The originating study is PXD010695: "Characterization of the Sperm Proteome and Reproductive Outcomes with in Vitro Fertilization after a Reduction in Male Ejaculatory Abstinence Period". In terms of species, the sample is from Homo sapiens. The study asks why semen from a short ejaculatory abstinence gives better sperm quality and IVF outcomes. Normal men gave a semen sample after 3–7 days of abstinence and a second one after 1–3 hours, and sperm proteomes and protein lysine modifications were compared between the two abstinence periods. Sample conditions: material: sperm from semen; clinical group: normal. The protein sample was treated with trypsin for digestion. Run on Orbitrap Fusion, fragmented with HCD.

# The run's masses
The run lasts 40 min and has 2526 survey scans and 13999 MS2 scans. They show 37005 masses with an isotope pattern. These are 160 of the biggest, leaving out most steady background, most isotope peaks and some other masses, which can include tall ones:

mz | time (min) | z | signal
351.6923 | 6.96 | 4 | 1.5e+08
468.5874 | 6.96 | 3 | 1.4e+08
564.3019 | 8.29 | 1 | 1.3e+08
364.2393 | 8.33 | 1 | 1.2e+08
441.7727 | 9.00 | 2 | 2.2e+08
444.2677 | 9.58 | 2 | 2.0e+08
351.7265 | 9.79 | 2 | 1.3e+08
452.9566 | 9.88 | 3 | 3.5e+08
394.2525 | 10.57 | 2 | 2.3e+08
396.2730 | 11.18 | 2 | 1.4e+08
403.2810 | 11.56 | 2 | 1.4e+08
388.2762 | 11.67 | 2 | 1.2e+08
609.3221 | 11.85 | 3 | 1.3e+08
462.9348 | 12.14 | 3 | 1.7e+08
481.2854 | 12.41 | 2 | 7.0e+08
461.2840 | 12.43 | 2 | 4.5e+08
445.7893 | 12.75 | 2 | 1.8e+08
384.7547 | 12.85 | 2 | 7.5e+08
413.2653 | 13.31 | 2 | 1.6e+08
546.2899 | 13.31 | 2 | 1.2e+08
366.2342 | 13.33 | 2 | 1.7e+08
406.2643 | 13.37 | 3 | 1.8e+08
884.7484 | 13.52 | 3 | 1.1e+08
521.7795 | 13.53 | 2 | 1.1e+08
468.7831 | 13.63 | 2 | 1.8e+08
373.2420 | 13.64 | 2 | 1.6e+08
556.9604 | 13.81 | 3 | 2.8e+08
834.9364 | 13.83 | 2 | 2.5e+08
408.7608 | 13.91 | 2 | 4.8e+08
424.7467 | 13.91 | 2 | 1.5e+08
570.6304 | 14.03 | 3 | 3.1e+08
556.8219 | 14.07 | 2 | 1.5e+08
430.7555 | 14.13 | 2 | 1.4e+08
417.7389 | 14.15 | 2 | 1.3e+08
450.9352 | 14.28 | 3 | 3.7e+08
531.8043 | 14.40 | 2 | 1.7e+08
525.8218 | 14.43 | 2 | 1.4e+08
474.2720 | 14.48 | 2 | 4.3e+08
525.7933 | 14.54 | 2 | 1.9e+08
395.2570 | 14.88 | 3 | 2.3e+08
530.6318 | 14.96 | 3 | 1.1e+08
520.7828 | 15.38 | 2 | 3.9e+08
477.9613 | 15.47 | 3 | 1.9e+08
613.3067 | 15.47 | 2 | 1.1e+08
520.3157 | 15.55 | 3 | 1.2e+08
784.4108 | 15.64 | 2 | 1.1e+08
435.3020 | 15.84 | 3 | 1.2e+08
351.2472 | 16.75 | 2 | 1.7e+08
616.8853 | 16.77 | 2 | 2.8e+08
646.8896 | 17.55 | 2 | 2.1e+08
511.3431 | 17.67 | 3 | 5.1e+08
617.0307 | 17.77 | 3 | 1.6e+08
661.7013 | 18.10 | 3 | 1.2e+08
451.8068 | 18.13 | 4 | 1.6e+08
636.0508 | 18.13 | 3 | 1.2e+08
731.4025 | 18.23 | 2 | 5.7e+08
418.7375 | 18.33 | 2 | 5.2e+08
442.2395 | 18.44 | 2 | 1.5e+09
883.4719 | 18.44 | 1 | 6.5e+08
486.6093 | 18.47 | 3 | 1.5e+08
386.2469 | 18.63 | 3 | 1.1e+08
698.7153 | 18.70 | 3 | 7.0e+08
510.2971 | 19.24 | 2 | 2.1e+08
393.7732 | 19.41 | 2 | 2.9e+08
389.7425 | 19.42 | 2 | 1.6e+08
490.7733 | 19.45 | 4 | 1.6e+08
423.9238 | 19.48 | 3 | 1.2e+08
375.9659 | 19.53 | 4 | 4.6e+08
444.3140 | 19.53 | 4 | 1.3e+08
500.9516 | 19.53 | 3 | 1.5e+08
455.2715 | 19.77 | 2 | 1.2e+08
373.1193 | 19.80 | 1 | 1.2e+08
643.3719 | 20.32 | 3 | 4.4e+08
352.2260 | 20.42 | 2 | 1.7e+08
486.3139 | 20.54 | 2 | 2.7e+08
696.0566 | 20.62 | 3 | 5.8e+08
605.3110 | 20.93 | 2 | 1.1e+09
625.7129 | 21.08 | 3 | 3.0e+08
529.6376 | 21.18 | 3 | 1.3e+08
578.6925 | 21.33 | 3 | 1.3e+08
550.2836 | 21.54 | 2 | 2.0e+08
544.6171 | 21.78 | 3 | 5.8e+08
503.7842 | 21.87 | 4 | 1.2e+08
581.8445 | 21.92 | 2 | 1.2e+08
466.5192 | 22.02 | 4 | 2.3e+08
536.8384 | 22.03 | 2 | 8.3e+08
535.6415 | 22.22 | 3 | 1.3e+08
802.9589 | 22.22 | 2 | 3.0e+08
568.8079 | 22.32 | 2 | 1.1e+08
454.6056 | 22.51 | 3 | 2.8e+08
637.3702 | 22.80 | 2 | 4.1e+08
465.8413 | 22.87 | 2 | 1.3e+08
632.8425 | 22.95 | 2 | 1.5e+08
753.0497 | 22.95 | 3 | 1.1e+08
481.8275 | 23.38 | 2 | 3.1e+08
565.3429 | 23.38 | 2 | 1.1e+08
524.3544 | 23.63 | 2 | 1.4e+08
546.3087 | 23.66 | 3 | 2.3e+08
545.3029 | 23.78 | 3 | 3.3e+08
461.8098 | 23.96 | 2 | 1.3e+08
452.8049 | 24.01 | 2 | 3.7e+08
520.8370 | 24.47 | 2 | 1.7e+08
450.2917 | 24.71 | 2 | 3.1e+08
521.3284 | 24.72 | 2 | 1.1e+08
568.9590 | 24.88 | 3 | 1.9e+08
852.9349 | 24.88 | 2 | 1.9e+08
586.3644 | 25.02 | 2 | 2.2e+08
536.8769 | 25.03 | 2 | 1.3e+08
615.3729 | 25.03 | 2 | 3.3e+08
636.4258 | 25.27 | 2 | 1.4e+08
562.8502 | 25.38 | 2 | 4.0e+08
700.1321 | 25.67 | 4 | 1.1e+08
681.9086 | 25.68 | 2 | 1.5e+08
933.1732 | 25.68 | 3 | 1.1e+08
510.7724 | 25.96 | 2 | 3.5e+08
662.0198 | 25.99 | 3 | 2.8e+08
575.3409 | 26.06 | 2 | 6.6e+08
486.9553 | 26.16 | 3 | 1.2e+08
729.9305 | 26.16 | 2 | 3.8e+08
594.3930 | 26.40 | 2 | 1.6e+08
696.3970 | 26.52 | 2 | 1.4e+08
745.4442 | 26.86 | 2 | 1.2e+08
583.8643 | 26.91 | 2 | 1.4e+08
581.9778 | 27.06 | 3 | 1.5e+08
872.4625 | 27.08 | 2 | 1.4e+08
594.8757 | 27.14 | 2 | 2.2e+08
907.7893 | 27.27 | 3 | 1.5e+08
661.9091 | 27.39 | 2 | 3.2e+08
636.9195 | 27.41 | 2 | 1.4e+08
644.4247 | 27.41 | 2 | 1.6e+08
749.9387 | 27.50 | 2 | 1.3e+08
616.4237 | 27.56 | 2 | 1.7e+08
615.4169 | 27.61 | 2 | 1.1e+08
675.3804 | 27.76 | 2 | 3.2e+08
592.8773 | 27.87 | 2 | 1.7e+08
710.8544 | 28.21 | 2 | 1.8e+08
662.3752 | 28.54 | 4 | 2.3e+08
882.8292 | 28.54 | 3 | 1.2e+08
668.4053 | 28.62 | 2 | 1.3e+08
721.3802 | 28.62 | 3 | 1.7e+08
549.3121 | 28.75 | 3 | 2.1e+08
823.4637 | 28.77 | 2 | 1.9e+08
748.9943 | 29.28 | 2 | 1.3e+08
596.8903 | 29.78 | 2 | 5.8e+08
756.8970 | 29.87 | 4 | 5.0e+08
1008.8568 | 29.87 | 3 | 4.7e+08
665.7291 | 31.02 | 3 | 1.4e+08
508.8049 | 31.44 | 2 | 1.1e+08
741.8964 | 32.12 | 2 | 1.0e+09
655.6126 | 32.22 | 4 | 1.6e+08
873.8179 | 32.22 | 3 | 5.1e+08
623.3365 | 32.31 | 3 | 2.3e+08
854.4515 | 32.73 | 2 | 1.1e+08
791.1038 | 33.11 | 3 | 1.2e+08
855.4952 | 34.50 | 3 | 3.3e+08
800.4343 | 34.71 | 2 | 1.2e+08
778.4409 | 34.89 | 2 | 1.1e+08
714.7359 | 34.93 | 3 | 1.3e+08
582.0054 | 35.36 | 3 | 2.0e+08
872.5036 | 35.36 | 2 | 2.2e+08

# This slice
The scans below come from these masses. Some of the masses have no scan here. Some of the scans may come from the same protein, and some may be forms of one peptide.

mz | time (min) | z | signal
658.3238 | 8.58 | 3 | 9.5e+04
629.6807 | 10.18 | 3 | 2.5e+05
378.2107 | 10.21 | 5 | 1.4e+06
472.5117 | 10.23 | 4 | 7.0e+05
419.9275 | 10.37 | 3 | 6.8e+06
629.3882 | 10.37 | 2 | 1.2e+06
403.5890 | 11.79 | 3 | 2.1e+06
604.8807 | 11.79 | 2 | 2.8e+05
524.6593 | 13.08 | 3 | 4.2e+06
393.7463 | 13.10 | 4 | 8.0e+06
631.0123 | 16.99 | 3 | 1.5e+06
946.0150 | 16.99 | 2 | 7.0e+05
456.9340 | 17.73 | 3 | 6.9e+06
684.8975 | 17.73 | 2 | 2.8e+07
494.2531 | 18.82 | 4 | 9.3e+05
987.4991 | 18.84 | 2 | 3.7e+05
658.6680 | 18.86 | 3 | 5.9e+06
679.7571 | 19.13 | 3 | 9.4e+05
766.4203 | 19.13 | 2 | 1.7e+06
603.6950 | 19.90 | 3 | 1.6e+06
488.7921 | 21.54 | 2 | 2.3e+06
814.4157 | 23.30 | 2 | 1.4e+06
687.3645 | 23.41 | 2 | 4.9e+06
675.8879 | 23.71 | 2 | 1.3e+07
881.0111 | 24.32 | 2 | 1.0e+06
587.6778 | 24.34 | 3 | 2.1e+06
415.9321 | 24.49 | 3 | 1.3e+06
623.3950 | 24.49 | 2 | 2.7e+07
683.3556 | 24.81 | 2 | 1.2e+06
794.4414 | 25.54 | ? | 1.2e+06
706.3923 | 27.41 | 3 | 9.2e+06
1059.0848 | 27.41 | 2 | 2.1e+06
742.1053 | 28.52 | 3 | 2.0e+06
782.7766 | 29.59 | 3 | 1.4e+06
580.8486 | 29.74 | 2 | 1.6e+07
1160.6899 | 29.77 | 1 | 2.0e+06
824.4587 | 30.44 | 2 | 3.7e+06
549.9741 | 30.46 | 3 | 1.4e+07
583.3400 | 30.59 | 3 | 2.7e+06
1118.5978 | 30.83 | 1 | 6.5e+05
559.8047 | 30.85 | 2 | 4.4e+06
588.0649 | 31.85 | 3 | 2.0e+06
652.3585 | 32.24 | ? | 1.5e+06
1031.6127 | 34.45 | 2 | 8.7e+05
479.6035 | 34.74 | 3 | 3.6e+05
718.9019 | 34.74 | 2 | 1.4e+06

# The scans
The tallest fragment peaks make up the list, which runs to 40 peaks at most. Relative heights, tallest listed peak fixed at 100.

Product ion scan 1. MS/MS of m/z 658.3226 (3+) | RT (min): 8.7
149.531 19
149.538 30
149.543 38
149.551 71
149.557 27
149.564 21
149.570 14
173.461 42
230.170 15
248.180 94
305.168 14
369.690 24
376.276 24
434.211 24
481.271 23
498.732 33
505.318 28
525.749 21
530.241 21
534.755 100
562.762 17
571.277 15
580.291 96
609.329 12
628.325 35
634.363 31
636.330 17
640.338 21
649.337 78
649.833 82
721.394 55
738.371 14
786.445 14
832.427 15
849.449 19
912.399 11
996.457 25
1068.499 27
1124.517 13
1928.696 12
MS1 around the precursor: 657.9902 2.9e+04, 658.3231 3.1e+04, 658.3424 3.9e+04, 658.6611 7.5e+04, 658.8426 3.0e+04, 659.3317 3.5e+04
Sequence: (tmt)-NHQEEEQQSEEK(tmt) [99%]
From: Coiled-coil domain-containing protein 200 (CCDC200, A0A1B0GVQ3)
Ions assigned: y1 (376.28) | y2 (505.32) | y3 (634.36) | y4 (721.39) | y5 (849.45) | b2 (481.27) | b3 (609.33) | b3 2+ (305.17) | b4 (738.37) | b4 2+ (369.69) | b5 2+ (434.21) | b6 (996.46) | b6 2+ (498.73) | b7 (1124.52) | b7 2+ (562.76) | y5-NH3 (832.43) | whole tag (230.17)

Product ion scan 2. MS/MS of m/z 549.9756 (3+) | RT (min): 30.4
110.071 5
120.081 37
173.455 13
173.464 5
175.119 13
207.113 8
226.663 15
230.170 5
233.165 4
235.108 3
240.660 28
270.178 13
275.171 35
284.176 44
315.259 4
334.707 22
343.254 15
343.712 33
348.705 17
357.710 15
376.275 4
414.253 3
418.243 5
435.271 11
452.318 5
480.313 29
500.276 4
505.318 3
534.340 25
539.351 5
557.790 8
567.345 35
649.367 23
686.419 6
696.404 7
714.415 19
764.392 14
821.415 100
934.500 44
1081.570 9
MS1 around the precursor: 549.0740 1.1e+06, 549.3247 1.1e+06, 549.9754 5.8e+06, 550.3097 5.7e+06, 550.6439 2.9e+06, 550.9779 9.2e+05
Sequence: (tmt)-LHSFLGDDVFLR [99%]
From: Glycogen phosphorylase, liver form (PYGL, P06737)
Ions assigned: y1 (175.12) | y3 (435.27) | y4 (534.34) | y5 (649.37) | y6 (764.39) | y7 (821.42) | y8 (934.50) | y9 (1081.57) | b1 (343.25) | b2 (480.31) | b2 2+ (240.66) | b3 (567.35) | b3 2+ (284.18) | b4 (714.42) | b4 2+ (357.71) | b5 2+ (414.25) | b7 2+ (500.28) | b8 2+ (557.79) | y3-NH3 (418.24) | b3-H2O 2+ (275.17) | b4-H2O (696.40) | b4-H2O 2+ (348.71) | a1 (315.26) | a2 (452.32) | a3 (539.35) | a4 (686.42) | SF-CO internal (207.11) | SF internal (235.11) | immonium H (110.07) | immonium F (120.08) | whole tag (230.17)

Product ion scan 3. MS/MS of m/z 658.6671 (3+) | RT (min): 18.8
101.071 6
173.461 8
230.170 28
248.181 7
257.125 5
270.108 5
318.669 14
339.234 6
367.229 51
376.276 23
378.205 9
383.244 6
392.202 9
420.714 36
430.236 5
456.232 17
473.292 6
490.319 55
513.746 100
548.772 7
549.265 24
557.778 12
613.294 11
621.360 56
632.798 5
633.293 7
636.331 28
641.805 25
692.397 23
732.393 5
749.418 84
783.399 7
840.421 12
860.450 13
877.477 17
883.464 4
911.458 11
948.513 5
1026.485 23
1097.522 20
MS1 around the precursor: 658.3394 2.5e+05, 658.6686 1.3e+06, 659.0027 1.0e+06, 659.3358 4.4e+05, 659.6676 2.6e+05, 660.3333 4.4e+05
Sequence: (tmt)-HPGDFGADAQGAMNK(tmt) [99%]
From: Myoglobin (MB, P02144)
Ions assigned: y1 (376.28) | y2 (490.32) | y3 (621.36) | y4 (692.40) | y5 (749.42) | y6 (877.48) | y7 (948.51) | b1 (367.23) | b4 (636.33) | b4 2+ (318.67) | b5 (783.40) | b5 2+ (392.20) | b6 (840.42) | b6 2+ (420.71) | b7 (911.46) | b7 2+ (456.23) | b8 (1026.49) | b8 2+ (513.75) | b9 (1097.52) | b9 2+ (549.27) | b10 2+ (613.29) | b11 2+ (641.81) | y2-NH3 (473.29) | y5-NH3 (732.39) | y6-NH3 (860.45) | b11-H2O 2+ (632.80) | b11-NH3 2+ (633.29) | a1 (339.23) | a7 (883.46) | AQG internal (257.13) | PGD internal (270.11) | immonium Q (101.07) | whole tag (230.17)

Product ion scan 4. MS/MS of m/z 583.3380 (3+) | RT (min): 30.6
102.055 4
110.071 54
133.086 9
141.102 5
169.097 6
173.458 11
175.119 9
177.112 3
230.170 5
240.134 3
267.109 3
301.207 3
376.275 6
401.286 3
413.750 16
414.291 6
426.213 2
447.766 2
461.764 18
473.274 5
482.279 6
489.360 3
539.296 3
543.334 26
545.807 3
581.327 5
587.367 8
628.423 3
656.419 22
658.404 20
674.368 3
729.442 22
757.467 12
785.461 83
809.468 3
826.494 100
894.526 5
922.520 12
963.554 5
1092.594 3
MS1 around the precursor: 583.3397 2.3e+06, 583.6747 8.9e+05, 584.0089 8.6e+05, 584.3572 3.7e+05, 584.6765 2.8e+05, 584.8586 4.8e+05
Sequence: (tmt)-ALELEHPAAWLLR [99%]
From: Putative T-complex protein 1 subunit theta-like 1 (CCT8L1P, A6NM43) (or a close relative)
Ions assigned: y1 (175.12) | y3 (401.29) | y4 (587.37) | y5 (658.40) | y6 (729.44) | y7 (826.49) | y7 2+ (413.75) | y8 (963.55) | y8 2+ (482.28) | y9 (1092.59) | b1 (301.21) | b2 (414.29) | b3 (543.33) | b4 (656.42) | b5 (785.46) | b6 (922.52) | b6 2+ (461.76) | b8 2+ (545.81) | b9 2+ (581.33) | b10 2+ (674.37) | y7-NH3 (809.47) | a4 (628.42) | a5 (757.47) | a6 (894.53) | PA-CO internal (141.10) | PA internal (169.10) | PAA internal (240.13) | EH internal (267.11) | PAAW internal (426.21) | PAAWL internal (539.30) | immonium E (102.06) | immonium H (110.07) | whole tag (230.17)

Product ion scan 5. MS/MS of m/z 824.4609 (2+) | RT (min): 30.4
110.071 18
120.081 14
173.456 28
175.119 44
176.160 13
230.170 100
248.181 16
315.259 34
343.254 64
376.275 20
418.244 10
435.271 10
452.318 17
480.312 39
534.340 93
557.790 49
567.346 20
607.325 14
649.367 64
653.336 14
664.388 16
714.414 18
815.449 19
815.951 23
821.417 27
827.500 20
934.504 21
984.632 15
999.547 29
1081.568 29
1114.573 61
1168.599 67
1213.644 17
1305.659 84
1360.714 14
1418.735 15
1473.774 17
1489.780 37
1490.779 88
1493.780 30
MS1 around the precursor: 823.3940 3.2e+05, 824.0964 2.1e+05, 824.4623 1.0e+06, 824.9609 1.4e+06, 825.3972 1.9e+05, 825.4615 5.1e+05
Same neutral mass as scan 2, at another charge and at about the same time. The peaks in common include scan 2's b8 2+, y1, y3, y4, y5, y7, y8 and y9.
Sequence: (tmt)-LHSFLGDDVFLR [99%]
From: Glycogen phosphorylase, liver form (PYGL, P06737)
Ions assigned: y1 (175.12) | y3 (435.27) | y4 (534.34) | y5 (649.37) | y7 (821.42) | y8 (934.50) | y9 (1081.57) | y10 (1168.60) | y11 (1305.66) | y11 2+ (653.34) | b1 (343.25) | b2 (480.31) | b3 (567.35) | b4 (714.41) | b5 (827.50) | b7 (999.55) | b8 (1114.57) | b8 2+ (557.79) | b9 (1213.64) | b9 2+ (607.33) | b10 (1360.71) | y3-NH3 (418.24) | a1 (315.26) | a2 (452.32) | parent-H2O 2+ (815.45) | parent-NH3 2+ (815.95) | immonium H (110.07) | immonium F (120.08) | whole tag (230.17)

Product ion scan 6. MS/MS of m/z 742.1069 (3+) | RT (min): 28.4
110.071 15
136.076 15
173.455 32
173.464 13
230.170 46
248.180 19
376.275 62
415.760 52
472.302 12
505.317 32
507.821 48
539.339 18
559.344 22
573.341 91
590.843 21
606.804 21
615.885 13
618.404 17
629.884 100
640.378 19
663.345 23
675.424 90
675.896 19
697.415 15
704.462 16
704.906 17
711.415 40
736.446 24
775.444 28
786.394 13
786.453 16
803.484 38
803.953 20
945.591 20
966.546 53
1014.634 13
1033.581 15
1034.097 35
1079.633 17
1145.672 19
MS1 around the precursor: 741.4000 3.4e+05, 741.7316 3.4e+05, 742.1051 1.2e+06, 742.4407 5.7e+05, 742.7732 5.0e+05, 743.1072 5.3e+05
Sequence: (tmt)-QK(tmt)DIAMLYQGLEK(tmt) [99%]
From: Glutamine-rich protein 2 (QRICH2, Q9H0J4)
Ions assigned: y1 (376.28) | y2 (505.32) | y3 (618.40) | y4 (675.42) | y5 (803.48) | y6 (966.55) | y7 (1079.63) | b3 2+ (415.76) | b4 2+ (472.30) | b5 (1014.63) | b5 2+ (507.82) | b6 (1145.67) | b6 2+ (573.34) | b7 2+ (629.88) | b8 2+ (711.42) | b9 2+ (775.44) | b10 2+ (803.95) | y5-NH3 (786.45) | immonium Y (136.08) | whole tag (230.17)

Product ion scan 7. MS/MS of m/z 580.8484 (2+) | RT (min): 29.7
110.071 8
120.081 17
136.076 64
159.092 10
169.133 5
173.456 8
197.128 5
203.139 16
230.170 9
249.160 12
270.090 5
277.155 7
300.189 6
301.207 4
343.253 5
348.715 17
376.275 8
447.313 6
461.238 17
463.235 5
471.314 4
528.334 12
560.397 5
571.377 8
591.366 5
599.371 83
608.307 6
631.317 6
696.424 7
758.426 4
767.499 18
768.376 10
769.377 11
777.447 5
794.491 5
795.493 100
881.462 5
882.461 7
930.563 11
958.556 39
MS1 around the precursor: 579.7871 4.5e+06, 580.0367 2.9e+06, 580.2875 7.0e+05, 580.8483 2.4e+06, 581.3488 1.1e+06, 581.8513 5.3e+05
Sequence: (tmt)-IGAGAPVYLA [99%]
From: Histone H2A type 1-A (H2AC1, Q96QV6)
Ions assigned: y2 (203.14) | b1 (343.25) | b3 (471.31) | b4 (528.33) | b5 (599.37) | b6 (696.42) | b7 (795.49) | b8 (958.56) | a5 (571.38) | a7 (767.50) | a8 (930.56) | PV-CO internal (169.13) | PV internal (197.13) | YL-CO internal (249.16) | YL internal (277.16) | immonium Y (136.08) | whole tag (230.17)

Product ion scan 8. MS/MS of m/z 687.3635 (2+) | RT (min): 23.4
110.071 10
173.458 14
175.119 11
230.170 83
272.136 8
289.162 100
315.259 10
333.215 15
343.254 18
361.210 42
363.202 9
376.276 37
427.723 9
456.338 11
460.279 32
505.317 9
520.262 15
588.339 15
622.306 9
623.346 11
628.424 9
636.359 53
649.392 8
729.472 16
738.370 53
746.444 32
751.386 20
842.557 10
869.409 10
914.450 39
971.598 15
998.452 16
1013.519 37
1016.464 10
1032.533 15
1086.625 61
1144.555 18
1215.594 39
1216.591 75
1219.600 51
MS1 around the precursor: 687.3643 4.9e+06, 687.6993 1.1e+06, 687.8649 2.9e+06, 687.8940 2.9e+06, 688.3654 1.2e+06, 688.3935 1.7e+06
Sequence: (tmt)-MVYDMEK(tmt) [99%]
From: Nicastrin (NCSTN, Q92542)
Ions assigned: y1 (376.28) | y2 (505.32) | y3 (636.36) | y4 (751.39) | y5 (914.45) | y6 (1013.52) | b1 (361.21) | b2 (460.28) | b3 (623.35) | b4 (738.37) | b5 (869.41) | b6 (998.45) | a1 (333.22) | whole tag (230.17)
Likely interfering peptide: (tmt)-ILTATIENNR (2+, m/z 687.40): y1 (175.12) | y2 (289.16) | b2 (456.34) | b4 (628.42) | b5 (729.47) | b6 (842.56) | b7 (971.60)

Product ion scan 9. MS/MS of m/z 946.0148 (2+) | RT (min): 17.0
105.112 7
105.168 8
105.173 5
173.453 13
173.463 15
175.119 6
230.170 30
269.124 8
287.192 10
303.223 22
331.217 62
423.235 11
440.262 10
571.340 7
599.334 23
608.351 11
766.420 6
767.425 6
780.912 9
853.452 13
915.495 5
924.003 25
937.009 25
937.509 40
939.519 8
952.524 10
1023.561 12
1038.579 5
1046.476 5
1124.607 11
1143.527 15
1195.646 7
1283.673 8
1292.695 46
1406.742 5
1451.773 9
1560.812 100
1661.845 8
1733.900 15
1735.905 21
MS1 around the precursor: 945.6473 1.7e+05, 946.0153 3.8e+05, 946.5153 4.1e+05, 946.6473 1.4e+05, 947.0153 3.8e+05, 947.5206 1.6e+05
Sequence: (tmt)-TPGNPATAVSGTPAPPAR [99%]
From: Y-box-binding protein 2 (YBX2, Q9Y2T7)
Ions assigned: y1 (175.12) | y4 (440.26) | y6 (608.35) | y8 (766.42) | y9 (853.45) | y10 (952.52) | y11 (1023.56) | y12 (1124.61) | y13 (1195.65) | y14 (1292.70) | y15 (1406.74) | y17 (1560.81) | y17 2+ (780.91) | b1 (331.22) | b4 (599.33) | b6 (767.43) | b9 (1038.58) | b12 (1283.67) | b14 (1451.77) | y4-NH3 (423.24) | a1 (303.22) | a4 (571.34) | parent-H2O 2+ (937.01) | parent-NH3 2+ (937.51) | PGN internal (269.12) | whole tag (230.17)

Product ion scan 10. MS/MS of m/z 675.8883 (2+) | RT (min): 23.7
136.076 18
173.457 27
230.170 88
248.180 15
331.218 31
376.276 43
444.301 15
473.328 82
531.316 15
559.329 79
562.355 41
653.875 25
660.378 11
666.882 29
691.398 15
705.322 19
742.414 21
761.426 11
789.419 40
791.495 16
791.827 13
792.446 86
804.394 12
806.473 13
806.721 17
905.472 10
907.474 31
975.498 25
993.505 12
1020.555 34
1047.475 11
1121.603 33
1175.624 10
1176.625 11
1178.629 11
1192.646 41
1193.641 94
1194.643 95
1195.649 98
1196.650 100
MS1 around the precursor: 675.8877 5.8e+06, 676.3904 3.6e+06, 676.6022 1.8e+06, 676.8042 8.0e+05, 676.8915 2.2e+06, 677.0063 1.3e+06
Sequence: (tmt)-TLDTEWK(tmt) [99%]
From: RIB43A-like with coiled-coils protein 1 (RIBC1, Q8N443)
Ions assigned: y1 (376.28) | y2 (562.36) | y3 (691.40) | y4 (792.45) | y5 (907.47) | y6 (1020.56) | b1 (331.22) | b2 (444.30) | b3 (559.33) | b4 (660.38) | b5 (789.42) | b6 (975.50) | a5 (761.43) | parent-H2O 2+ (666.88) | whole tag (230.17)

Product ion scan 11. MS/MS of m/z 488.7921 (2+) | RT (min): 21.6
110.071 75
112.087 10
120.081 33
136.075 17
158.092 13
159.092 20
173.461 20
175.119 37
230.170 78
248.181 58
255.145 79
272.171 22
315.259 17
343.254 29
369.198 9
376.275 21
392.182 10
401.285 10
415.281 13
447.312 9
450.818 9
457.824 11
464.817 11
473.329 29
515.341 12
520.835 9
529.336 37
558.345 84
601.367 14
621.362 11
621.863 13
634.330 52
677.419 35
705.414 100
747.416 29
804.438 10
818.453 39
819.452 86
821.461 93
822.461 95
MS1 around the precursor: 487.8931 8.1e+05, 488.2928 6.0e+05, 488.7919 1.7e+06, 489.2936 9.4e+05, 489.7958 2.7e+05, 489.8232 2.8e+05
Sequence: (tmt)-LGSAFPR [95%]
From: Glutamine-rich protein 2 (QRICH2, Q9H0J4)
Ions assigned: y1 (175.12) | y2 (272.17) | y6 (634.33) | b1 (343.25) | b4 (558.35) | b5 (705.41) | y1-NH3 (158.09) | y2-NH3 (255.15) | a1 (315.26) | a5 (677.42) | immonium R-NH3 (112.09) | immonium F (120.08) | whole tag (230.17)

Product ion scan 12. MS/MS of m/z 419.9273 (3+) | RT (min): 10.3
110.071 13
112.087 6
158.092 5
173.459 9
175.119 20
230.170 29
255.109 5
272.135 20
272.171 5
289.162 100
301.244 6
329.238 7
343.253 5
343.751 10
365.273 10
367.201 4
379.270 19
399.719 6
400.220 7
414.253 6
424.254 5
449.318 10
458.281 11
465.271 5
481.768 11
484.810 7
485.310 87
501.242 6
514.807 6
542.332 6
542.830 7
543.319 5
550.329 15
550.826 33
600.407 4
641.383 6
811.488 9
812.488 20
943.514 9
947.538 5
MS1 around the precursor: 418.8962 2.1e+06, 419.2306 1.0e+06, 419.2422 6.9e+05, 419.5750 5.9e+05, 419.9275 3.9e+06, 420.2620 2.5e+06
Sequence: (tmt)-VK(tmt)APDNR [99%]
From: Dolichyl-diphosphooligosaccharide--protein glycosyltransferase subunit STT3B (STT3B, Q8TCJ2)
Ions assigned: y1 (175.12) | y2 (289.16) | y4 (501.24) | y6 2+ (465.27) | b1 (329.24) | b2 2+ (343.75) | b3 2+ (379.27) | b5 2+ (485.31) | b6 2+ (542.33) | y1-NH3 (158.09) | y2-NH3 (272.14) | a1 (301.24) | parent-NH3 3+ (414.25) | K(tmt)APD internal (641.38) | immonium R-NH3 (112.09) | whole tag (230.17)

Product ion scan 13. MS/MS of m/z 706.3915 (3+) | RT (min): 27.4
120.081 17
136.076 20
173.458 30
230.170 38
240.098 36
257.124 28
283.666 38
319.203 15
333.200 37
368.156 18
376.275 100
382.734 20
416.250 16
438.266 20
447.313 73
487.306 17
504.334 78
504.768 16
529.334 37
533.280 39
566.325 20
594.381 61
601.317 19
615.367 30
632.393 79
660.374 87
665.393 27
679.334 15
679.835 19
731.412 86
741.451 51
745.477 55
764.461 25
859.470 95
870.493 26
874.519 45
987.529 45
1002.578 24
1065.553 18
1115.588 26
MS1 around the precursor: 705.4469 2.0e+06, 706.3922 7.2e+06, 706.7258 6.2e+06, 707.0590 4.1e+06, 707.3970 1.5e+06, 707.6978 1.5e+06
Sequence: (tmt)-WLMAQQQQELQQK(tmt) [99%]
From: Coiled-coil domain-containing protein 200 (CCDC200, A0A1B0GVQ3)
Ions assigned: y1 (376.28) | y2 (504.33) | y3 (632.39) | y4 (745.48) | y5 (874.52) | y6 (1002.58) | b1 (416.25) | b2 (529.33) | b3 (660.37) | b4 (731.41) | b5 (859.47) | b6 (987.53) | b7 (1115.59) | y2-NH3 (487.31) | y3-NH3 (615.37) | QQ internal (257.12) | whole tag (230.17)

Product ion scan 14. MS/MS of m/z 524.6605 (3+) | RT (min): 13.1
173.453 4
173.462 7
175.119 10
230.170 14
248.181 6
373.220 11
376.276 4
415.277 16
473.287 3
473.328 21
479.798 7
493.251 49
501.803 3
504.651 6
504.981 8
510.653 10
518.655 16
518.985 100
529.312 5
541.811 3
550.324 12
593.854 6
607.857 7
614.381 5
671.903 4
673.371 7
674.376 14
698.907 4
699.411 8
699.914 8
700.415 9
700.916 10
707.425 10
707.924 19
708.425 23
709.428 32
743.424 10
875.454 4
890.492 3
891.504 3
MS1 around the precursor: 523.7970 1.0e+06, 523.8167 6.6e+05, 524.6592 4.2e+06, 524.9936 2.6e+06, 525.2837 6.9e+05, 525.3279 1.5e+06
Sequence: (tmt)-RVEELSRPK(tmt) [99%]
From: Sperm microtubule associated protein 2 (SPMAP2, Q9P2T0)
Ions assigned: y1 (376.28) | y2 (473.33) | y5 2+ (415.28) | y6 2+ (479.80) | y8 2+ (593.85) | b3 (614.38) | b4 (743.42) | b7 2+ (550.32) | b7-NH3 2+ (541.81) | parent-H2O 3+ (518.66) | parent-NH3 3+ (518.99) | whole tag (230.17)

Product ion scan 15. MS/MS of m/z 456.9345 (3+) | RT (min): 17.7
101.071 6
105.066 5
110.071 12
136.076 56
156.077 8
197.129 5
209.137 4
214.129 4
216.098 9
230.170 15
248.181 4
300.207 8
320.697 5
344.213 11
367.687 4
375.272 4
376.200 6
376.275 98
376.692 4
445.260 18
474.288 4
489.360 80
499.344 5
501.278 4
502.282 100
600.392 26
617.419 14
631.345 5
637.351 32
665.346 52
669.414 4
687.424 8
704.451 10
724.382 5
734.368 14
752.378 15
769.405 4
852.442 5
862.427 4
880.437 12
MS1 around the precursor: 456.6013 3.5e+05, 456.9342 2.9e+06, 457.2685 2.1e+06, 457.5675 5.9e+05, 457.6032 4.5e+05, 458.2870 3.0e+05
Sequence: (tmt)-NTGYSQLK(tmt) [99%]
From: Coiled-coil domain-containing protein 200 (CCDC200, A0A1B0GVQ3)
Ions assigned: y1 (376.28) | y2 (489.36) | y3 (617.42) | y4 (704.45) | b1 (344.21) | b2 (445.26) | b3 (502.28) | b4 (665.35) | b5 (752.38) | b6 (880.44) | y3-NH3 (600.39) | y4-NH3 (687.42) | b5-H2O (734.37) | b6-H2O (862.43) | a3 (474.29) | a4 (637.35) | a5 (724.38) | a6 (852.44) | SQ internal (216.10) | immonium Q (101.07) | immonium Y (136.08) | whole tag (230.17)

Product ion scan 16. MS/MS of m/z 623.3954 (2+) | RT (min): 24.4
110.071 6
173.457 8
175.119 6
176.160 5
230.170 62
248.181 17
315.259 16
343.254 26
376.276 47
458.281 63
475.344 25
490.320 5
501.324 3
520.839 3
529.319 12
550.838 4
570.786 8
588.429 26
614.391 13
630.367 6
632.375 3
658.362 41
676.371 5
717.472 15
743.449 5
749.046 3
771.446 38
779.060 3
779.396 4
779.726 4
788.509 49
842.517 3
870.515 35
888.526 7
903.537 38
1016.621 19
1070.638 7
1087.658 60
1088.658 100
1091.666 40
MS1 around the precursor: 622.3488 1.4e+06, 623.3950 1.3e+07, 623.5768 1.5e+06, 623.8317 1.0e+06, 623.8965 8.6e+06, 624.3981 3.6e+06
Sequence: (tmt)-LDAELVK(tmt) [99%]
From: Charged multivesicular body protein 5 (CHMP5, Q9NZZ3)
Ions assigned: y1 (376.28) | y2 (475.34) | y3 (588.43) | y4 (717.47) | y5 (788.51) | y6 (903.54) | b1 (343.25) | b2 (458.28) | b3 (529.32) | b4 (658.36) | b5 (771.45) | b6 (870.52) | a1 (315.26) | a3 (501.32) | a4 (630.37) | a5 (743.45) | a6 (842.52) | parent-H2O 2+ (614.39) | whole tag (230.17)

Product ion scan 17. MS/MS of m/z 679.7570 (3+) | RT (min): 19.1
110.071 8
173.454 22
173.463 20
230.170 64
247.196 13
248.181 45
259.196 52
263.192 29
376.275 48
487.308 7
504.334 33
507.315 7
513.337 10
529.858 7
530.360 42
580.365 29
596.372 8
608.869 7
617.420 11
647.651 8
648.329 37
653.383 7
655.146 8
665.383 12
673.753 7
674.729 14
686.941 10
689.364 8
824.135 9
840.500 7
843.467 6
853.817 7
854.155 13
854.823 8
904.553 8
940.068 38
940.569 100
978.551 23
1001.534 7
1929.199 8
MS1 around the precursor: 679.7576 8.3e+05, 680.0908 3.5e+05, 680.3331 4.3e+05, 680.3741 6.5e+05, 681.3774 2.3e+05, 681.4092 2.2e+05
Sequence: (tmt)-K(tmt)K(tmt)DALESAMK(tmt) [90%]
From: Protein transport protein Sec16A (SEC16A, O15027)
Ions assigned: y1 (376.28) | y2 (507.32) | y4 (665.38) | y7 (978.55) | b3 2+ (530.36) | b6 2+ (686.94) | parent-H2O 3+ (673.75) | whole tag (230.17)

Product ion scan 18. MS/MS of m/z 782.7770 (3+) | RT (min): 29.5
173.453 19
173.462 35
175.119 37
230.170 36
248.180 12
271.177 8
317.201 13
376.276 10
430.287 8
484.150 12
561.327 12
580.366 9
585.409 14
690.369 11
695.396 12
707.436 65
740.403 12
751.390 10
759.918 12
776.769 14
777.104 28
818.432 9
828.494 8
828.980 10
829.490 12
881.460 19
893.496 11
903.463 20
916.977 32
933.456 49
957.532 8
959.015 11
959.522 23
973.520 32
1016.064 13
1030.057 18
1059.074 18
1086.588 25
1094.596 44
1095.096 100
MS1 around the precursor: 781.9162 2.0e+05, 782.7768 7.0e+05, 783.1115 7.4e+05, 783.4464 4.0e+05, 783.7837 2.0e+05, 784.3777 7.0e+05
Sequence: (tmt)-SLMEQDVK(tmt)ENEALLLR [99%]
From: Fermitin family homolog 2 (FERMT2, Q96AC1)
Ions assigned: y1 (175.12) | y5 (585.41) | y7 (828.49) | y8 (957.53) | y10 2+ (707.44) | y12 2+ (828.98) | y13 2+ (893.50) | y14 2+ (959.02) | b1 (317.20) | b2 (430.29) | b3 (561.33) | b4 (690.37) | b5 (818.43) | b6 (933.46) | b8 2+ (695.40) | b9 2+ (759.92) | b11 2+ (881.46) | b12 2+ (916.98) | b13 2+ (973.52) | b14 2+ (1030.06) | y2-NH3 (271.18) | parent-H2O 3+ (776.77) | parent-NH3 3+ (777.10) | whole tag (230.17) | y14 2+ isotope (959.52)

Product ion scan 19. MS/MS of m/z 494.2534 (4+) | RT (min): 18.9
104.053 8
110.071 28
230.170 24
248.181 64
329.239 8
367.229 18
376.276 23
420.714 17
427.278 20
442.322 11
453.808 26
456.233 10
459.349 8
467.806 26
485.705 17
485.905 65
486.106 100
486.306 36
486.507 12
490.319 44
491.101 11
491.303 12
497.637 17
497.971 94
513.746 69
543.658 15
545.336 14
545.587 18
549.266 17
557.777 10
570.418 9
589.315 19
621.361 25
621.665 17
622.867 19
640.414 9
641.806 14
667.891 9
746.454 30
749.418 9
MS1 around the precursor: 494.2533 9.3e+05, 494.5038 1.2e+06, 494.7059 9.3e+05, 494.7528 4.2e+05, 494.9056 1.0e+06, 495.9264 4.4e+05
The same neutral mass as scan 3, in a different charge state and at about the same time. Shared peaks include scan 3's b7 2+, b8 2+, b9 2+, b11 2+, y1, y2, y3 and y5.
Sequence: (tmt)-HPGDFGADAQGAMNK(tmt) [99%]
From: Myoglobin (MB, P02144)
Ions assigned: y1 (376.28) | y2 (490.32) | y3 (621.36) | y5 (749.42) | b1 (367.23) | b6 2+ (420.71) | b7 2+ (456.23) | b8 2+ (513.75) | b9 2+ (549.27) | b11 2+ (641.81) | immonium M (104.05) | immonium H (110.07) | whole tag (230.17)

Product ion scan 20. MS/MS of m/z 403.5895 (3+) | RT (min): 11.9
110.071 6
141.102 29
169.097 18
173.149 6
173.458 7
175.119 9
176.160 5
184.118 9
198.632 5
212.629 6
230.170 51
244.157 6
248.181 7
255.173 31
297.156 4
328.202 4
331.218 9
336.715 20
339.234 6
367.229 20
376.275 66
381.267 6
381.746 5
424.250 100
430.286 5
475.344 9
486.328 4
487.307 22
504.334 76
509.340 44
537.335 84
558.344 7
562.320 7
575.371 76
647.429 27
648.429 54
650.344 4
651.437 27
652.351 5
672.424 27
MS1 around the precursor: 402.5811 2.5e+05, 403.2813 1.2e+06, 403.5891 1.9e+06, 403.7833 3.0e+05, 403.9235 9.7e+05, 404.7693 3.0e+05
Sequence: (tmt)-HGIPAQK(tmt) [99%]
From: Glutamine-rich protein 2 (QRICH2, Q9H0J4)
Ions assigned: y1 (376.28) | y2 (504.33) | y3 (575.37) | y4 (672.42) | y4 2+ (336.72) | b1 (367.23) | b1 2+ (184.12) | b2 (424.25) | b2 2+ (212.63) | b3 (537.34) | y2-NH3 (487.31) | y2-NH3 2+ (244.16) | y3-NH3 (558.34) | y4-NH3 2+ (328.20) | a1 (339.23) | a3 (509.34) | PA-CO internal (141.10) | PA internal (169.10) | PAQ internal (297.16) | immonium H (110.07) | whole tag (230.17)

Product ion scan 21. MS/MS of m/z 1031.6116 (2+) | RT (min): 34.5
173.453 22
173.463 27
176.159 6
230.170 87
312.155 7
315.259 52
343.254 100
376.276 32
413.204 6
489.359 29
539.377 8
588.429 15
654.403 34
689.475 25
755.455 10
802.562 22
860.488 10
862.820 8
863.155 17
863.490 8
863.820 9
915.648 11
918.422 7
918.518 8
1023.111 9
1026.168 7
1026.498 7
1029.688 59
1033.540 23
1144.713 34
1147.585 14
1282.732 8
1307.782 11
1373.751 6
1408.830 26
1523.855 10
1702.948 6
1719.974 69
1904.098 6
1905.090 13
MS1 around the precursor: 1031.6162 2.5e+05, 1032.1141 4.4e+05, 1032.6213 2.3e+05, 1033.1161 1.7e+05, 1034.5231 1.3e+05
Sequence: not identified

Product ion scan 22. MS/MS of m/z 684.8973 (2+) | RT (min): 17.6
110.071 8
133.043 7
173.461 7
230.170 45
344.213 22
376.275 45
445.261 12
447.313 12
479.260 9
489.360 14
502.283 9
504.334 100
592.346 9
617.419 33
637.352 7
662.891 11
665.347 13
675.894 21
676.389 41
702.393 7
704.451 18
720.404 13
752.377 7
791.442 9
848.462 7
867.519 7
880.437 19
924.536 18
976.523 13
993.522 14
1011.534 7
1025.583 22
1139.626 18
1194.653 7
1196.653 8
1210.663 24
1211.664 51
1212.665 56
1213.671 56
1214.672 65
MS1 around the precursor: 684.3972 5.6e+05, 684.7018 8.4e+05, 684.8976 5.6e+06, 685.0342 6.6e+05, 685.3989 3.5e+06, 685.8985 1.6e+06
The same neutral mass as scan 15, at another charge and at about the same time. Recurring here: scan 15's b3, b4, b5, b6, y1, y2, y3 and y4.
Sequence: (tmt)-NTGYSQLK(tmt) [99%]
From: Coiled-coil domain-containing protein 200 (CCDC200, A0A1B0GVQ3)
Ions assigned: y1 (376.28) | y2 (489.36) | y3 (617.42) | y4 (704.45) | y5 (867.52) | y6 (924.54) | y7 (1025.58) | b1 (344.21) | b2 (445.26) | b3 (502.28) | b4 (665.35) | b5 (752.38) | b6 (880.44) | b7 (993.52) | a4 (637.35) | parent-H2O 2+ (675.89) | parent-NH3 2+ (676.39) | whole tag (230.17)

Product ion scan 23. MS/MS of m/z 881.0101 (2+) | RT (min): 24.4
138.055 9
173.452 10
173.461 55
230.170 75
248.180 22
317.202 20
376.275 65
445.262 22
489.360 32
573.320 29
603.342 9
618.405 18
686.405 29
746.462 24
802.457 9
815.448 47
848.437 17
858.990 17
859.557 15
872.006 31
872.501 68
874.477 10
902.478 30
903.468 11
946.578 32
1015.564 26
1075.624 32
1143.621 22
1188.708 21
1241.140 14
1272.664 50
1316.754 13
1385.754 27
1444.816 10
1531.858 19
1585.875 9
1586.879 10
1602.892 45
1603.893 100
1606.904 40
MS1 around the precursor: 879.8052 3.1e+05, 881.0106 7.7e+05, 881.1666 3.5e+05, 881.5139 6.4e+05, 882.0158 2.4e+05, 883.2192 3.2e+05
Sequence: (tmt)-SQQLESLQEIK(tmt) [99%]
From: Rab GTPase-binding effector protein 1 (RABEP1, Q15276)
Ions assigned: y1 (376.28) | y2 (489.36) | y3 (618.41) | y4 (746.46) | y6 (946.58) | y7 (1075.62) | y8 (1188.71) | y9 (1316.75) | y10 (1444.82) | b1 (317.20) | b2 (445.26) | b3 (573.32) | b4 (686.41) | b5 (815.45) | b6 (902.48) | b7 (1015.56) | b8 (1143.62) | b9 (1272.66) | b10 (1385.75) | parent-H2O 2+ (872.01) | parent-NH3 2+ (872.50) | whole tag (230.17)

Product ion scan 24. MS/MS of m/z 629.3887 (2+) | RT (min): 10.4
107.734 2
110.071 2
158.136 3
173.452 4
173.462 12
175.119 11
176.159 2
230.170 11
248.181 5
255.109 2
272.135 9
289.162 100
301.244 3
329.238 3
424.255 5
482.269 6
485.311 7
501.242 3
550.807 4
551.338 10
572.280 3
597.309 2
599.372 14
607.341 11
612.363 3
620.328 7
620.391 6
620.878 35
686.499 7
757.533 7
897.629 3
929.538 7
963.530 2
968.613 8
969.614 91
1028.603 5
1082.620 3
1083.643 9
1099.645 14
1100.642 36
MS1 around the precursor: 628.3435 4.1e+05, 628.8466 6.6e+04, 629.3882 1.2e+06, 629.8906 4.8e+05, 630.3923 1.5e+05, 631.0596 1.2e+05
The same neutral mass as scan 12, at another charge and at about the same time. The peaks in common include scan 12's b1, b5 2+, y1, y2 and y4.
Sequence: (tmt)-VK(tmt)APDNR [98%]
From: Dolichyl-diphosphooligosaccharide--protein glycosyltransferase subunit STT3B (STT3B, Q8TCJ2)
Ions assigned: y1 (175.12) | y2 (289.16) | y4 (501.24) | y5 (572.28) | y6 (929.54) | b1 (329.24) | b2 (686.50) | b3 (757.53) | b5 (969.61) | b5 2+ (485.31) | y2-NH3 (272.14) | a1 (301.24) | parent-NH3 2+ (620.88) | whole tag (230.17)

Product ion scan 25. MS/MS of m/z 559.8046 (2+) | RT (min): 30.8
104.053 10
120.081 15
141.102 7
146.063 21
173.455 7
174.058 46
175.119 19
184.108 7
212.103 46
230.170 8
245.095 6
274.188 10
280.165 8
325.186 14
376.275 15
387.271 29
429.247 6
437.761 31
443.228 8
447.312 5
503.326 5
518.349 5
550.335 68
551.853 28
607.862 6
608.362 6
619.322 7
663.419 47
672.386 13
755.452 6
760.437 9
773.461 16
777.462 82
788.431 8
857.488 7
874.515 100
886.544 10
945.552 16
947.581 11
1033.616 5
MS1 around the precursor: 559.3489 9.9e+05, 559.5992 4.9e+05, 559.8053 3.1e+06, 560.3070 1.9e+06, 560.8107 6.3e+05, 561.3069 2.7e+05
Sequence: (ac)-MAPNIYLVR [99%]
From: Synaptophysin-like protein 1 (SYPL1, Q16563)
Ions assigned: y1 (175.12) | y2 (274.19) | y3 (387.27) | y4 (550.34) | y5 (663.42) | y6 (777.46) | y7 (874.52) | y7 2+ (437.76) | y8 (945.55) | b1 (174.06) | b2 (245.10) | y6-NH3 (760.44) | y7-NH3 (857.49) | y7-NH3 2+ (429.25) | a1 (146.06) | PN-CO internal (184.11) | PN internal (212.10) | PNI internal (325.19) | immonium M (104.05)

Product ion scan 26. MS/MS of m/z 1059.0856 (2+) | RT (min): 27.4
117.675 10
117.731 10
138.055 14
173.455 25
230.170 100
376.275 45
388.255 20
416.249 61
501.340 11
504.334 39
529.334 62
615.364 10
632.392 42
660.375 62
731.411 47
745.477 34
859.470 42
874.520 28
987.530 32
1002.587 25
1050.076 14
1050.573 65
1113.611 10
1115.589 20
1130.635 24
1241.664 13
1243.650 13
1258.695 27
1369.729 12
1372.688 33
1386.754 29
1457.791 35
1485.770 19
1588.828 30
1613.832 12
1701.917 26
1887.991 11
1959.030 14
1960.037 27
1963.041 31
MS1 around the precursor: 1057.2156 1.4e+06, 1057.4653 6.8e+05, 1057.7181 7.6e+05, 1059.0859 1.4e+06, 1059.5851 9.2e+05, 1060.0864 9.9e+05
Same neutral mass as scan 13, in a different charge state and at about the same time. Shared peaks include scan 13's b6, b7, y1, y2, y3, y4, y5 and y6.
Sequence: (tmt)-WLMAQQQQELQQK(tmt) [99%]
From: Coiled-coil domain-containing protein 200 (CCDC200, A0A1B0GVQ3)
Ions assigned: y1 (376.28) | y2 (504.33) | y3 (632.39) | y4 (745.48) | y5 (874.52) | y6 (1002.59) | y7 (1130.64) | y8 (1258.70) | y9 (1386.75) | y10 (1457.79) | y11 (1588.83) | y12 (1701.92) | b1 (416.25) | b2 (529.33) | b3 (660.38) | b4 (731.41) | b5 (859.47) | b6 (987.53) | b7 (1115.59) | b8 (1243.65) | b9 (1372.69) | b10 (1485.77) | b11 (1613.83) | y3-NH3 (615.36) | y7-NH3 (1113.61) | y8-NH3 (1241.66) | y9-NH3 (1369.73) | a1 (388.26) | a2 (501.34) | parent-H2O 2+ (1050.08) | parent-NH3 2+ (1050.57) | whole tag (230.17)

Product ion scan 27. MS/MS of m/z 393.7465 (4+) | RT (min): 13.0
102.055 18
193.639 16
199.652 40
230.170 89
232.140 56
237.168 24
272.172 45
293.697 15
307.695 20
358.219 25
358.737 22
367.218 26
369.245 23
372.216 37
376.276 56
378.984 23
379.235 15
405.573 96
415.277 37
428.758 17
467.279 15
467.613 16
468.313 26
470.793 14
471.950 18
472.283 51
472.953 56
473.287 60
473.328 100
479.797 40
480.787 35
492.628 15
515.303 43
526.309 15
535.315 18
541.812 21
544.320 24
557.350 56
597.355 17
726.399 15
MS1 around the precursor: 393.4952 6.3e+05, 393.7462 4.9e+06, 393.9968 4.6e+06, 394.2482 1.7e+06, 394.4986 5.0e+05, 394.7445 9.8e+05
The same neutral mass as scan 14, at another charge and at about the same time. The peaks in common include that scan's y1, y2, y5 2+ and y6 2+.
Sequence: (tmt)-RVEELSRPK(tmt) [99%]
From: Sperm microtubule associated protein 2 (SPMAP2, Q9P2T0)
Ions assigned: y1 (376.28) | y2 (473.33) | y2 2+ (237.17) | y4 2+ (358.74) | y5 2+ (415.28) | y6 2+ (479.80) | y7 2+ (544.32) | b1 2+ (193.64) | b3 2+ (307.70) | b4 2+ (372.22) | b5 2+ (428.76) | b7 3+ (367.22) | y6-H2O 2+ (470.79) | y7-H2O 2+ (535.32) | b2-NH3 (468.31) | b3-NH3 (597.36) | b4-NH3 (726.40) | b7-NH3 2+ (541.81) | immonium E (102.06) | whole tag (230.17)

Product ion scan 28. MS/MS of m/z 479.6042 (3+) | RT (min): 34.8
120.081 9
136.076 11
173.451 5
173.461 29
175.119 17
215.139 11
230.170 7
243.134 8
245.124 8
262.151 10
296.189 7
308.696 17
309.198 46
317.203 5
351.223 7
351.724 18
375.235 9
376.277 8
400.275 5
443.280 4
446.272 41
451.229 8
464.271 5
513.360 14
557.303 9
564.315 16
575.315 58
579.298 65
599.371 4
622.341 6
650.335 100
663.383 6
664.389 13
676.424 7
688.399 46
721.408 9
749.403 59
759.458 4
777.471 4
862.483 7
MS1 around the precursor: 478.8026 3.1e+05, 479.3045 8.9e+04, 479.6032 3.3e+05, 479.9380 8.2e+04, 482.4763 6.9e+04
Sequence: (tmt)-SFDAVLEALSR [99%]
From: Coiled-coil and C2 domain-containing protein 1A (CC2D1A, Q6P1N0)
Ions assigned: y1 (175.12) | y2 (262.15) | y3 (375.24) | y4 (446.27) | y5 (575.32) | y6 (688.40) | b1 (317.20) | b2 (464.27) | b3 (579.30) | b4 (650.34) | b5 (749.40) | b6 (862.48) | y2-NH3 (245.12) | y5-H2O (557.30) | a4 (622.34) | a5 (721.41) | LE-CO internal (215.14) | LE internal (243.13) | immonium F (120.08) | whole tag (230.17)

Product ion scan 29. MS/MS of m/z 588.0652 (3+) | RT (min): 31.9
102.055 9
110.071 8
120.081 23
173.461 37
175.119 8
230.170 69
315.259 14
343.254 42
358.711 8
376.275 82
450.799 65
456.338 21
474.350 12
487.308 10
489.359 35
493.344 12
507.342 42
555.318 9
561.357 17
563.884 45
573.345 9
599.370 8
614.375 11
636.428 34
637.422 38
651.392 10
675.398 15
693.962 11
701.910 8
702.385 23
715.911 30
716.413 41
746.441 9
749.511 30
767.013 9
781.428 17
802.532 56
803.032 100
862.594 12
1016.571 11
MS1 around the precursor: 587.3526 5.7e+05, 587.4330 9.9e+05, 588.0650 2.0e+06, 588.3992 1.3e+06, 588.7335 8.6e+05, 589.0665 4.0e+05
Sequence: (tmt)-LK(tmt)AEILFLK(tmt) [99%]
From: Rab GTPase-binding effector protein 1 (RABEP1, Q15276)
Ions assigned: y1 (376.28) | y2 (489.36) | y3 (636.43) | y4 (749.51) | y5 (862.59) | b1 (343.25) | b4 2+ (450.80) | b5 2+ (507.34) | b6 2+ (563.88) | b7 2+ (637.42) | b8 2+ (693.96) | a1 (315.26) | immonium E (102.06) | immonium F (120.08) | whole tag (230.17)
Likely interfering peptide: (tmt)-TIEELEK(tmt)EMLNGQK(tmt) (4+, m/z 588.09): y3 (561.36) | b3 (573.35) | y4 (675.40) | b4 (702.39)

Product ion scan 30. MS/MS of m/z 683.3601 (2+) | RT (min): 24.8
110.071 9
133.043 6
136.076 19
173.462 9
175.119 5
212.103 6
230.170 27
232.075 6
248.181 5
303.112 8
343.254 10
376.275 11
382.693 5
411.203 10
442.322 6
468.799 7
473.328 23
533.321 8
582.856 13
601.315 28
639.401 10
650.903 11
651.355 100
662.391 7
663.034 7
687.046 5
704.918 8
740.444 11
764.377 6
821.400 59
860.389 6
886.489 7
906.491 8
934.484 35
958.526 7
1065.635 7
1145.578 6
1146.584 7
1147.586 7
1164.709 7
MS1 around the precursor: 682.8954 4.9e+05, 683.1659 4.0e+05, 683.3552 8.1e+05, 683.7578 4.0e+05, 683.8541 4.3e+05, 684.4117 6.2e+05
Sequence: (tmt)-LVWEEAM(ox)SR [90%]
From: Extracellular matrix protein 1 (ECM1, Q16610)
Ions assigned: y1 (175.12) | b1 (343.25) | b2 (442.32) | b5 (886.49) | y7-CH4SO (860.39) | parent-CH4SO 2+ (651.36) | whole tag (230.17)

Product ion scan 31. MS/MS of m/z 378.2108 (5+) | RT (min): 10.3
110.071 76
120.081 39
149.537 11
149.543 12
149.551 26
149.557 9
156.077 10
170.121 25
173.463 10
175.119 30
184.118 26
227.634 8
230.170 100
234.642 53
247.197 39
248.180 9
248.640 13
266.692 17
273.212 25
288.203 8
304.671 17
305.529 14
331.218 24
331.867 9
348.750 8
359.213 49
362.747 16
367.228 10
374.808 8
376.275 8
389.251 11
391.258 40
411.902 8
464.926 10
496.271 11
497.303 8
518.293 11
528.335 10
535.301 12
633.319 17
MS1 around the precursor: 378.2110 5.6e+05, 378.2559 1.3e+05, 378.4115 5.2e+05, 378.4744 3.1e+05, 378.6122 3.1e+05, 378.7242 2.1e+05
Sequence: (tmt)-EHSAFGDRPEK(tmt)R [99%]
From: Protein transport protein Sec16A (SEC16A, O15027)
Ions assigned: y1 (175.12) | y2 2+ (266.69) | y5 3+ (305.53) | y8 3+ (411.90) | b1 (359.21) | b2 (496.27) | b2 2+ (248.64) | y7-NH3 2+ (535.30) | parent-NH3 5+ (374.81) | immonium H (110.07) | immonium F (120.08) | whole tag (230.17)

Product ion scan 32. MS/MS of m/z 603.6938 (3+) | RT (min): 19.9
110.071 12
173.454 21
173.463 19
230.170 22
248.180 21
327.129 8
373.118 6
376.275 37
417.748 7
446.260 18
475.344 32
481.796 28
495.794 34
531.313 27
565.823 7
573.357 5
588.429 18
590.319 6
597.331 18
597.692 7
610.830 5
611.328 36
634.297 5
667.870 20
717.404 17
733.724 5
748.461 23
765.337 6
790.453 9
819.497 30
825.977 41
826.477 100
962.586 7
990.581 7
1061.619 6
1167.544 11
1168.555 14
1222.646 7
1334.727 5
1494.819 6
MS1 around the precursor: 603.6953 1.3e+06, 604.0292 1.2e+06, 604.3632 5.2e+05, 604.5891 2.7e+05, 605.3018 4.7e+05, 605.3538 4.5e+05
Sequence: (tmt)-K(tmt)C(cam)SGVAC(cam)LVK(tmt) [99%]
From: Actin nucleation-promoting factor WASL (WASL, O00401)
Ions assigned: y1 (376.28) | y2 (475.34) | y3 (588.43) | y4 (748.46) | y5 (819.50) | y9 (1222.65) | b3 2+ (417.75) | b4 2+ (446.26) | b5 (990.58) | b5 2+ (495.79) | b6 (1061.62) | b6 2+ (531.31) | b7 2+ (611.33) | b8 (1334.73) | b8 2+ (667.87) | b9 2+ (717.40) | a5 (962.59) | parent-H2O 3+ (597.69) | whole tag (230.17)

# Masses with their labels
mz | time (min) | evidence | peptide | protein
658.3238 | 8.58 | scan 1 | (tmt)-NHQEEEQQSEEK(tmt) | CCDC200
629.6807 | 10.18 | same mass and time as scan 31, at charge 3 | (tmt)-EHSAFGDRPEK(tmt)R | SEC16A
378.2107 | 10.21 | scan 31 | (tmt)-EHSAFGDRPEK(tmt)R | SEC16A
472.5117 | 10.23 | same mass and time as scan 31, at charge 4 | (tmt)-EHSAFGDRPEK(tmt)R | SEC16A
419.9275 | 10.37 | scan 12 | (tmt)-VK(tmt)APDNR | STT3B
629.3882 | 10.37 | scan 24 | (tmt)-VK(tmt)APDNR | STT3B
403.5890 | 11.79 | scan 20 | (tmt)-HGIPAQK(tmt) | QRICH2
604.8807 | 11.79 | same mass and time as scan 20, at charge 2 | (tmt)-HGIPAQK(tmt) | QRICH2
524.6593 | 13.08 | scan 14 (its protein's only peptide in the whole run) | (tmt)-RVEELSRPK(tmt) | SPMAP2 (rests on one peptide)
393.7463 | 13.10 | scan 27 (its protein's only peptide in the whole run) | (tmt)-RVEELSRPK(tmt) | SPMAP2 (rests on one peptide)
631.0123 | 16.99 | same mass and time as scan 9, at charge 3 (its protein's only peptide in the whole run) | (tmt)-TPGNPATAVSGTPAPPAR | YBX2 (rests on one peptide)
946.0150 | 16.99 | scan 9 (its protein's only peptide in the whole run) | (tmt)-TPGNPATAVSGTPAPPAR | YBX2 (rests on one peptide)
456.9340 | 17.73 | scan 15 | (tmt)-NTGYSQLK(tmt) | CCDC200
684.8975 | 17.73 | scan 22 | (tmt)-NTGYSQLK(tmt) | CCDC200
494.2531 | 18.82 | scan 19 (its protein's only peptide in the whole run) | (tmt)-HPGDFGADAQGAMNK(tmt) | MB (rests on one peptide)
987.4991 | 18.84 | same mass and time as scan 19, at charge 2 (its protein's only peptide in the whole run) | (tmt)-HPGDFGADAQGAMNK(tmt) | MB (rests on one peptide)
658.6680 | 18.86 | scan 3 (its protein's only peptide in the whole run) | (tmt)-HPGDFGADAQGAMNK(tmt) | MB (rests on one peptide)
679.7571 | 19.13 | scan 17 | (tmt)-K(tmt)K(tmt)DALESAMK(tmt) | SEC16A
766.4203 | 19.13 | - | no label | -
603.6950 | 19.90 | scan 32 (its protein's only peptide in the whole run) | (tmt)-K(tmt)C(cam)SGVAC(cam)LVK(tmt) | WASL (rests on one peptide)
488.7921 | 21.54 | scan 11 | (tmt)-LGSAFPR | QRICH2
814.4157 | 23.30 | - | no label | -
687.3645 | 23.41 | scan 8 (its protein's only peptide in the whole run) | (tmt)-MVYDMEK(tmt) | NCSTN (rests on one peptide)
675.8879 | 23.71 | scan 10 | (tmt)-TLDTEWK(tmt) | RIBC1
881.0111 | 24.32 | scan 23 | (tmt)-SQQLESLQEIK(tmt) | RABEP1
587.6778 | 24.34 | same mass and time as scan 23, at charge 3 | (tmt)-SQQLESLQEIK(tmt) | RABEP1
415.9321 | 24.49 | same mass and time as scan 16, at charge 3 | (tmt)-LDAELVK(tmt) | CHMP5
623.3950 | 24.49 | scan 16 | (tmt)-LDAELVK(tmt) | CHMP5
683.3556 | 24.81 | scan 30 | (tmt)-LVWEEAM(ox)SR | ECM1
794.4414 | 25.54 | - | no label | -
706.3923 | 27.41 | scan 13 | (tmt)-WLMAQQQQELQQK(tmt) | CCDC200
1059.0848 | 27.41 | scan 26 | (tmt)-WLMAQQQQELQQK(tmt) | CCDC200
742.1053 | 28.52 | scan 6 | (tmt)-QK(tmt)DIAMLYQGLEK(tmt) | QRICH2
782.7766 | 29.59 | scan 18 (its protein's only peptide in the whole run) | (tmt)-SLMEQDVK(tmt)ENEALLLR | FERMT2 (rests on one peptide)
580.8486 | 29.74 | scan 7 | (tmt)-IGAGAPVYLA | H2AC1
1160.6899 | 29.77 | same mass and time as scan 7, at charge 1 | (tmt)-IGAGAPVYLA | H2AC1
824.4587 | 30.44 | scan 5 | (tmt)-LHSFLGDDVFLR | PYGL
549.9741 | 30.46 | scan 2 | (tmt)-LHSFLGDDVFLR | PYGL
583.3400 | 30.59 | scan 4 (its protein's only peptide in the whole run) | (tmt)-ALELEHPAAWLLR | CCT8L1P (or a close relative) (rests on one peptide)
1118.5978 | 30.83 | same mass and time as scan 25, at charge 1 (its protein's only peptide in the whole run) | (ac)-MAPNIYLVR | SYPL1 (rests on one peptide)
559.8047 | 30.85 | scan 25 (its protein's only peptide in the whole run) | (ac)-MAPNIYLVR | SYPL1 (rests on one peptide)
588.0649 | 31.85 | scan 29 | (tmt)-LK(tmt)AEILFLK(tmt) | RABEP1
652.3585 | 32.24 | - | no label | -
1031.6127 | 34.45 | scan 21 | no label | -
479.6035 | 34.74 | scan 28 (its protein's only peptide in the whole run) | (tmt)-SFDAVLEALSR | CC2D1A (rests on one peptide)
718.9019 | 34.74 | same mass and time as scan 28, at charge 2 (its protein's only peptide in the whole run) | (tmt)-SFDAVLEALSR | CC2D1A (rests on one peptide)

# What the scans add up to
- Scans 1, 13, 15, 22 and 26: 3 peptides of Coiled-coil domain-containing protein 200 (CCDC200, A0A1B0GVQ3). These scans cover residues 21-33, 39-50 and 153-160 of its 168 residues.
- Scans 6, 11 and 20: 3 peptides of Glutamine-rich protein 2 (QRICH2, Q9H0J4). These scans cover residues 974-980, 1292-1304 and 1476-1482 of its 1663 residues.
- Scans 17 and 31: 2 peptides of Protein transport protein Sec16A (SEC16A, O15027). These scans cover residues 1303-1314 and 1630-1639 of its 2357 residues.
- Scans 23 and 29: 2 peptides of Rab GTPase-binding effector protein 1 (RABEP1, Q15276). These scans cover residues 702-710 and 766-776 of its 862 residues.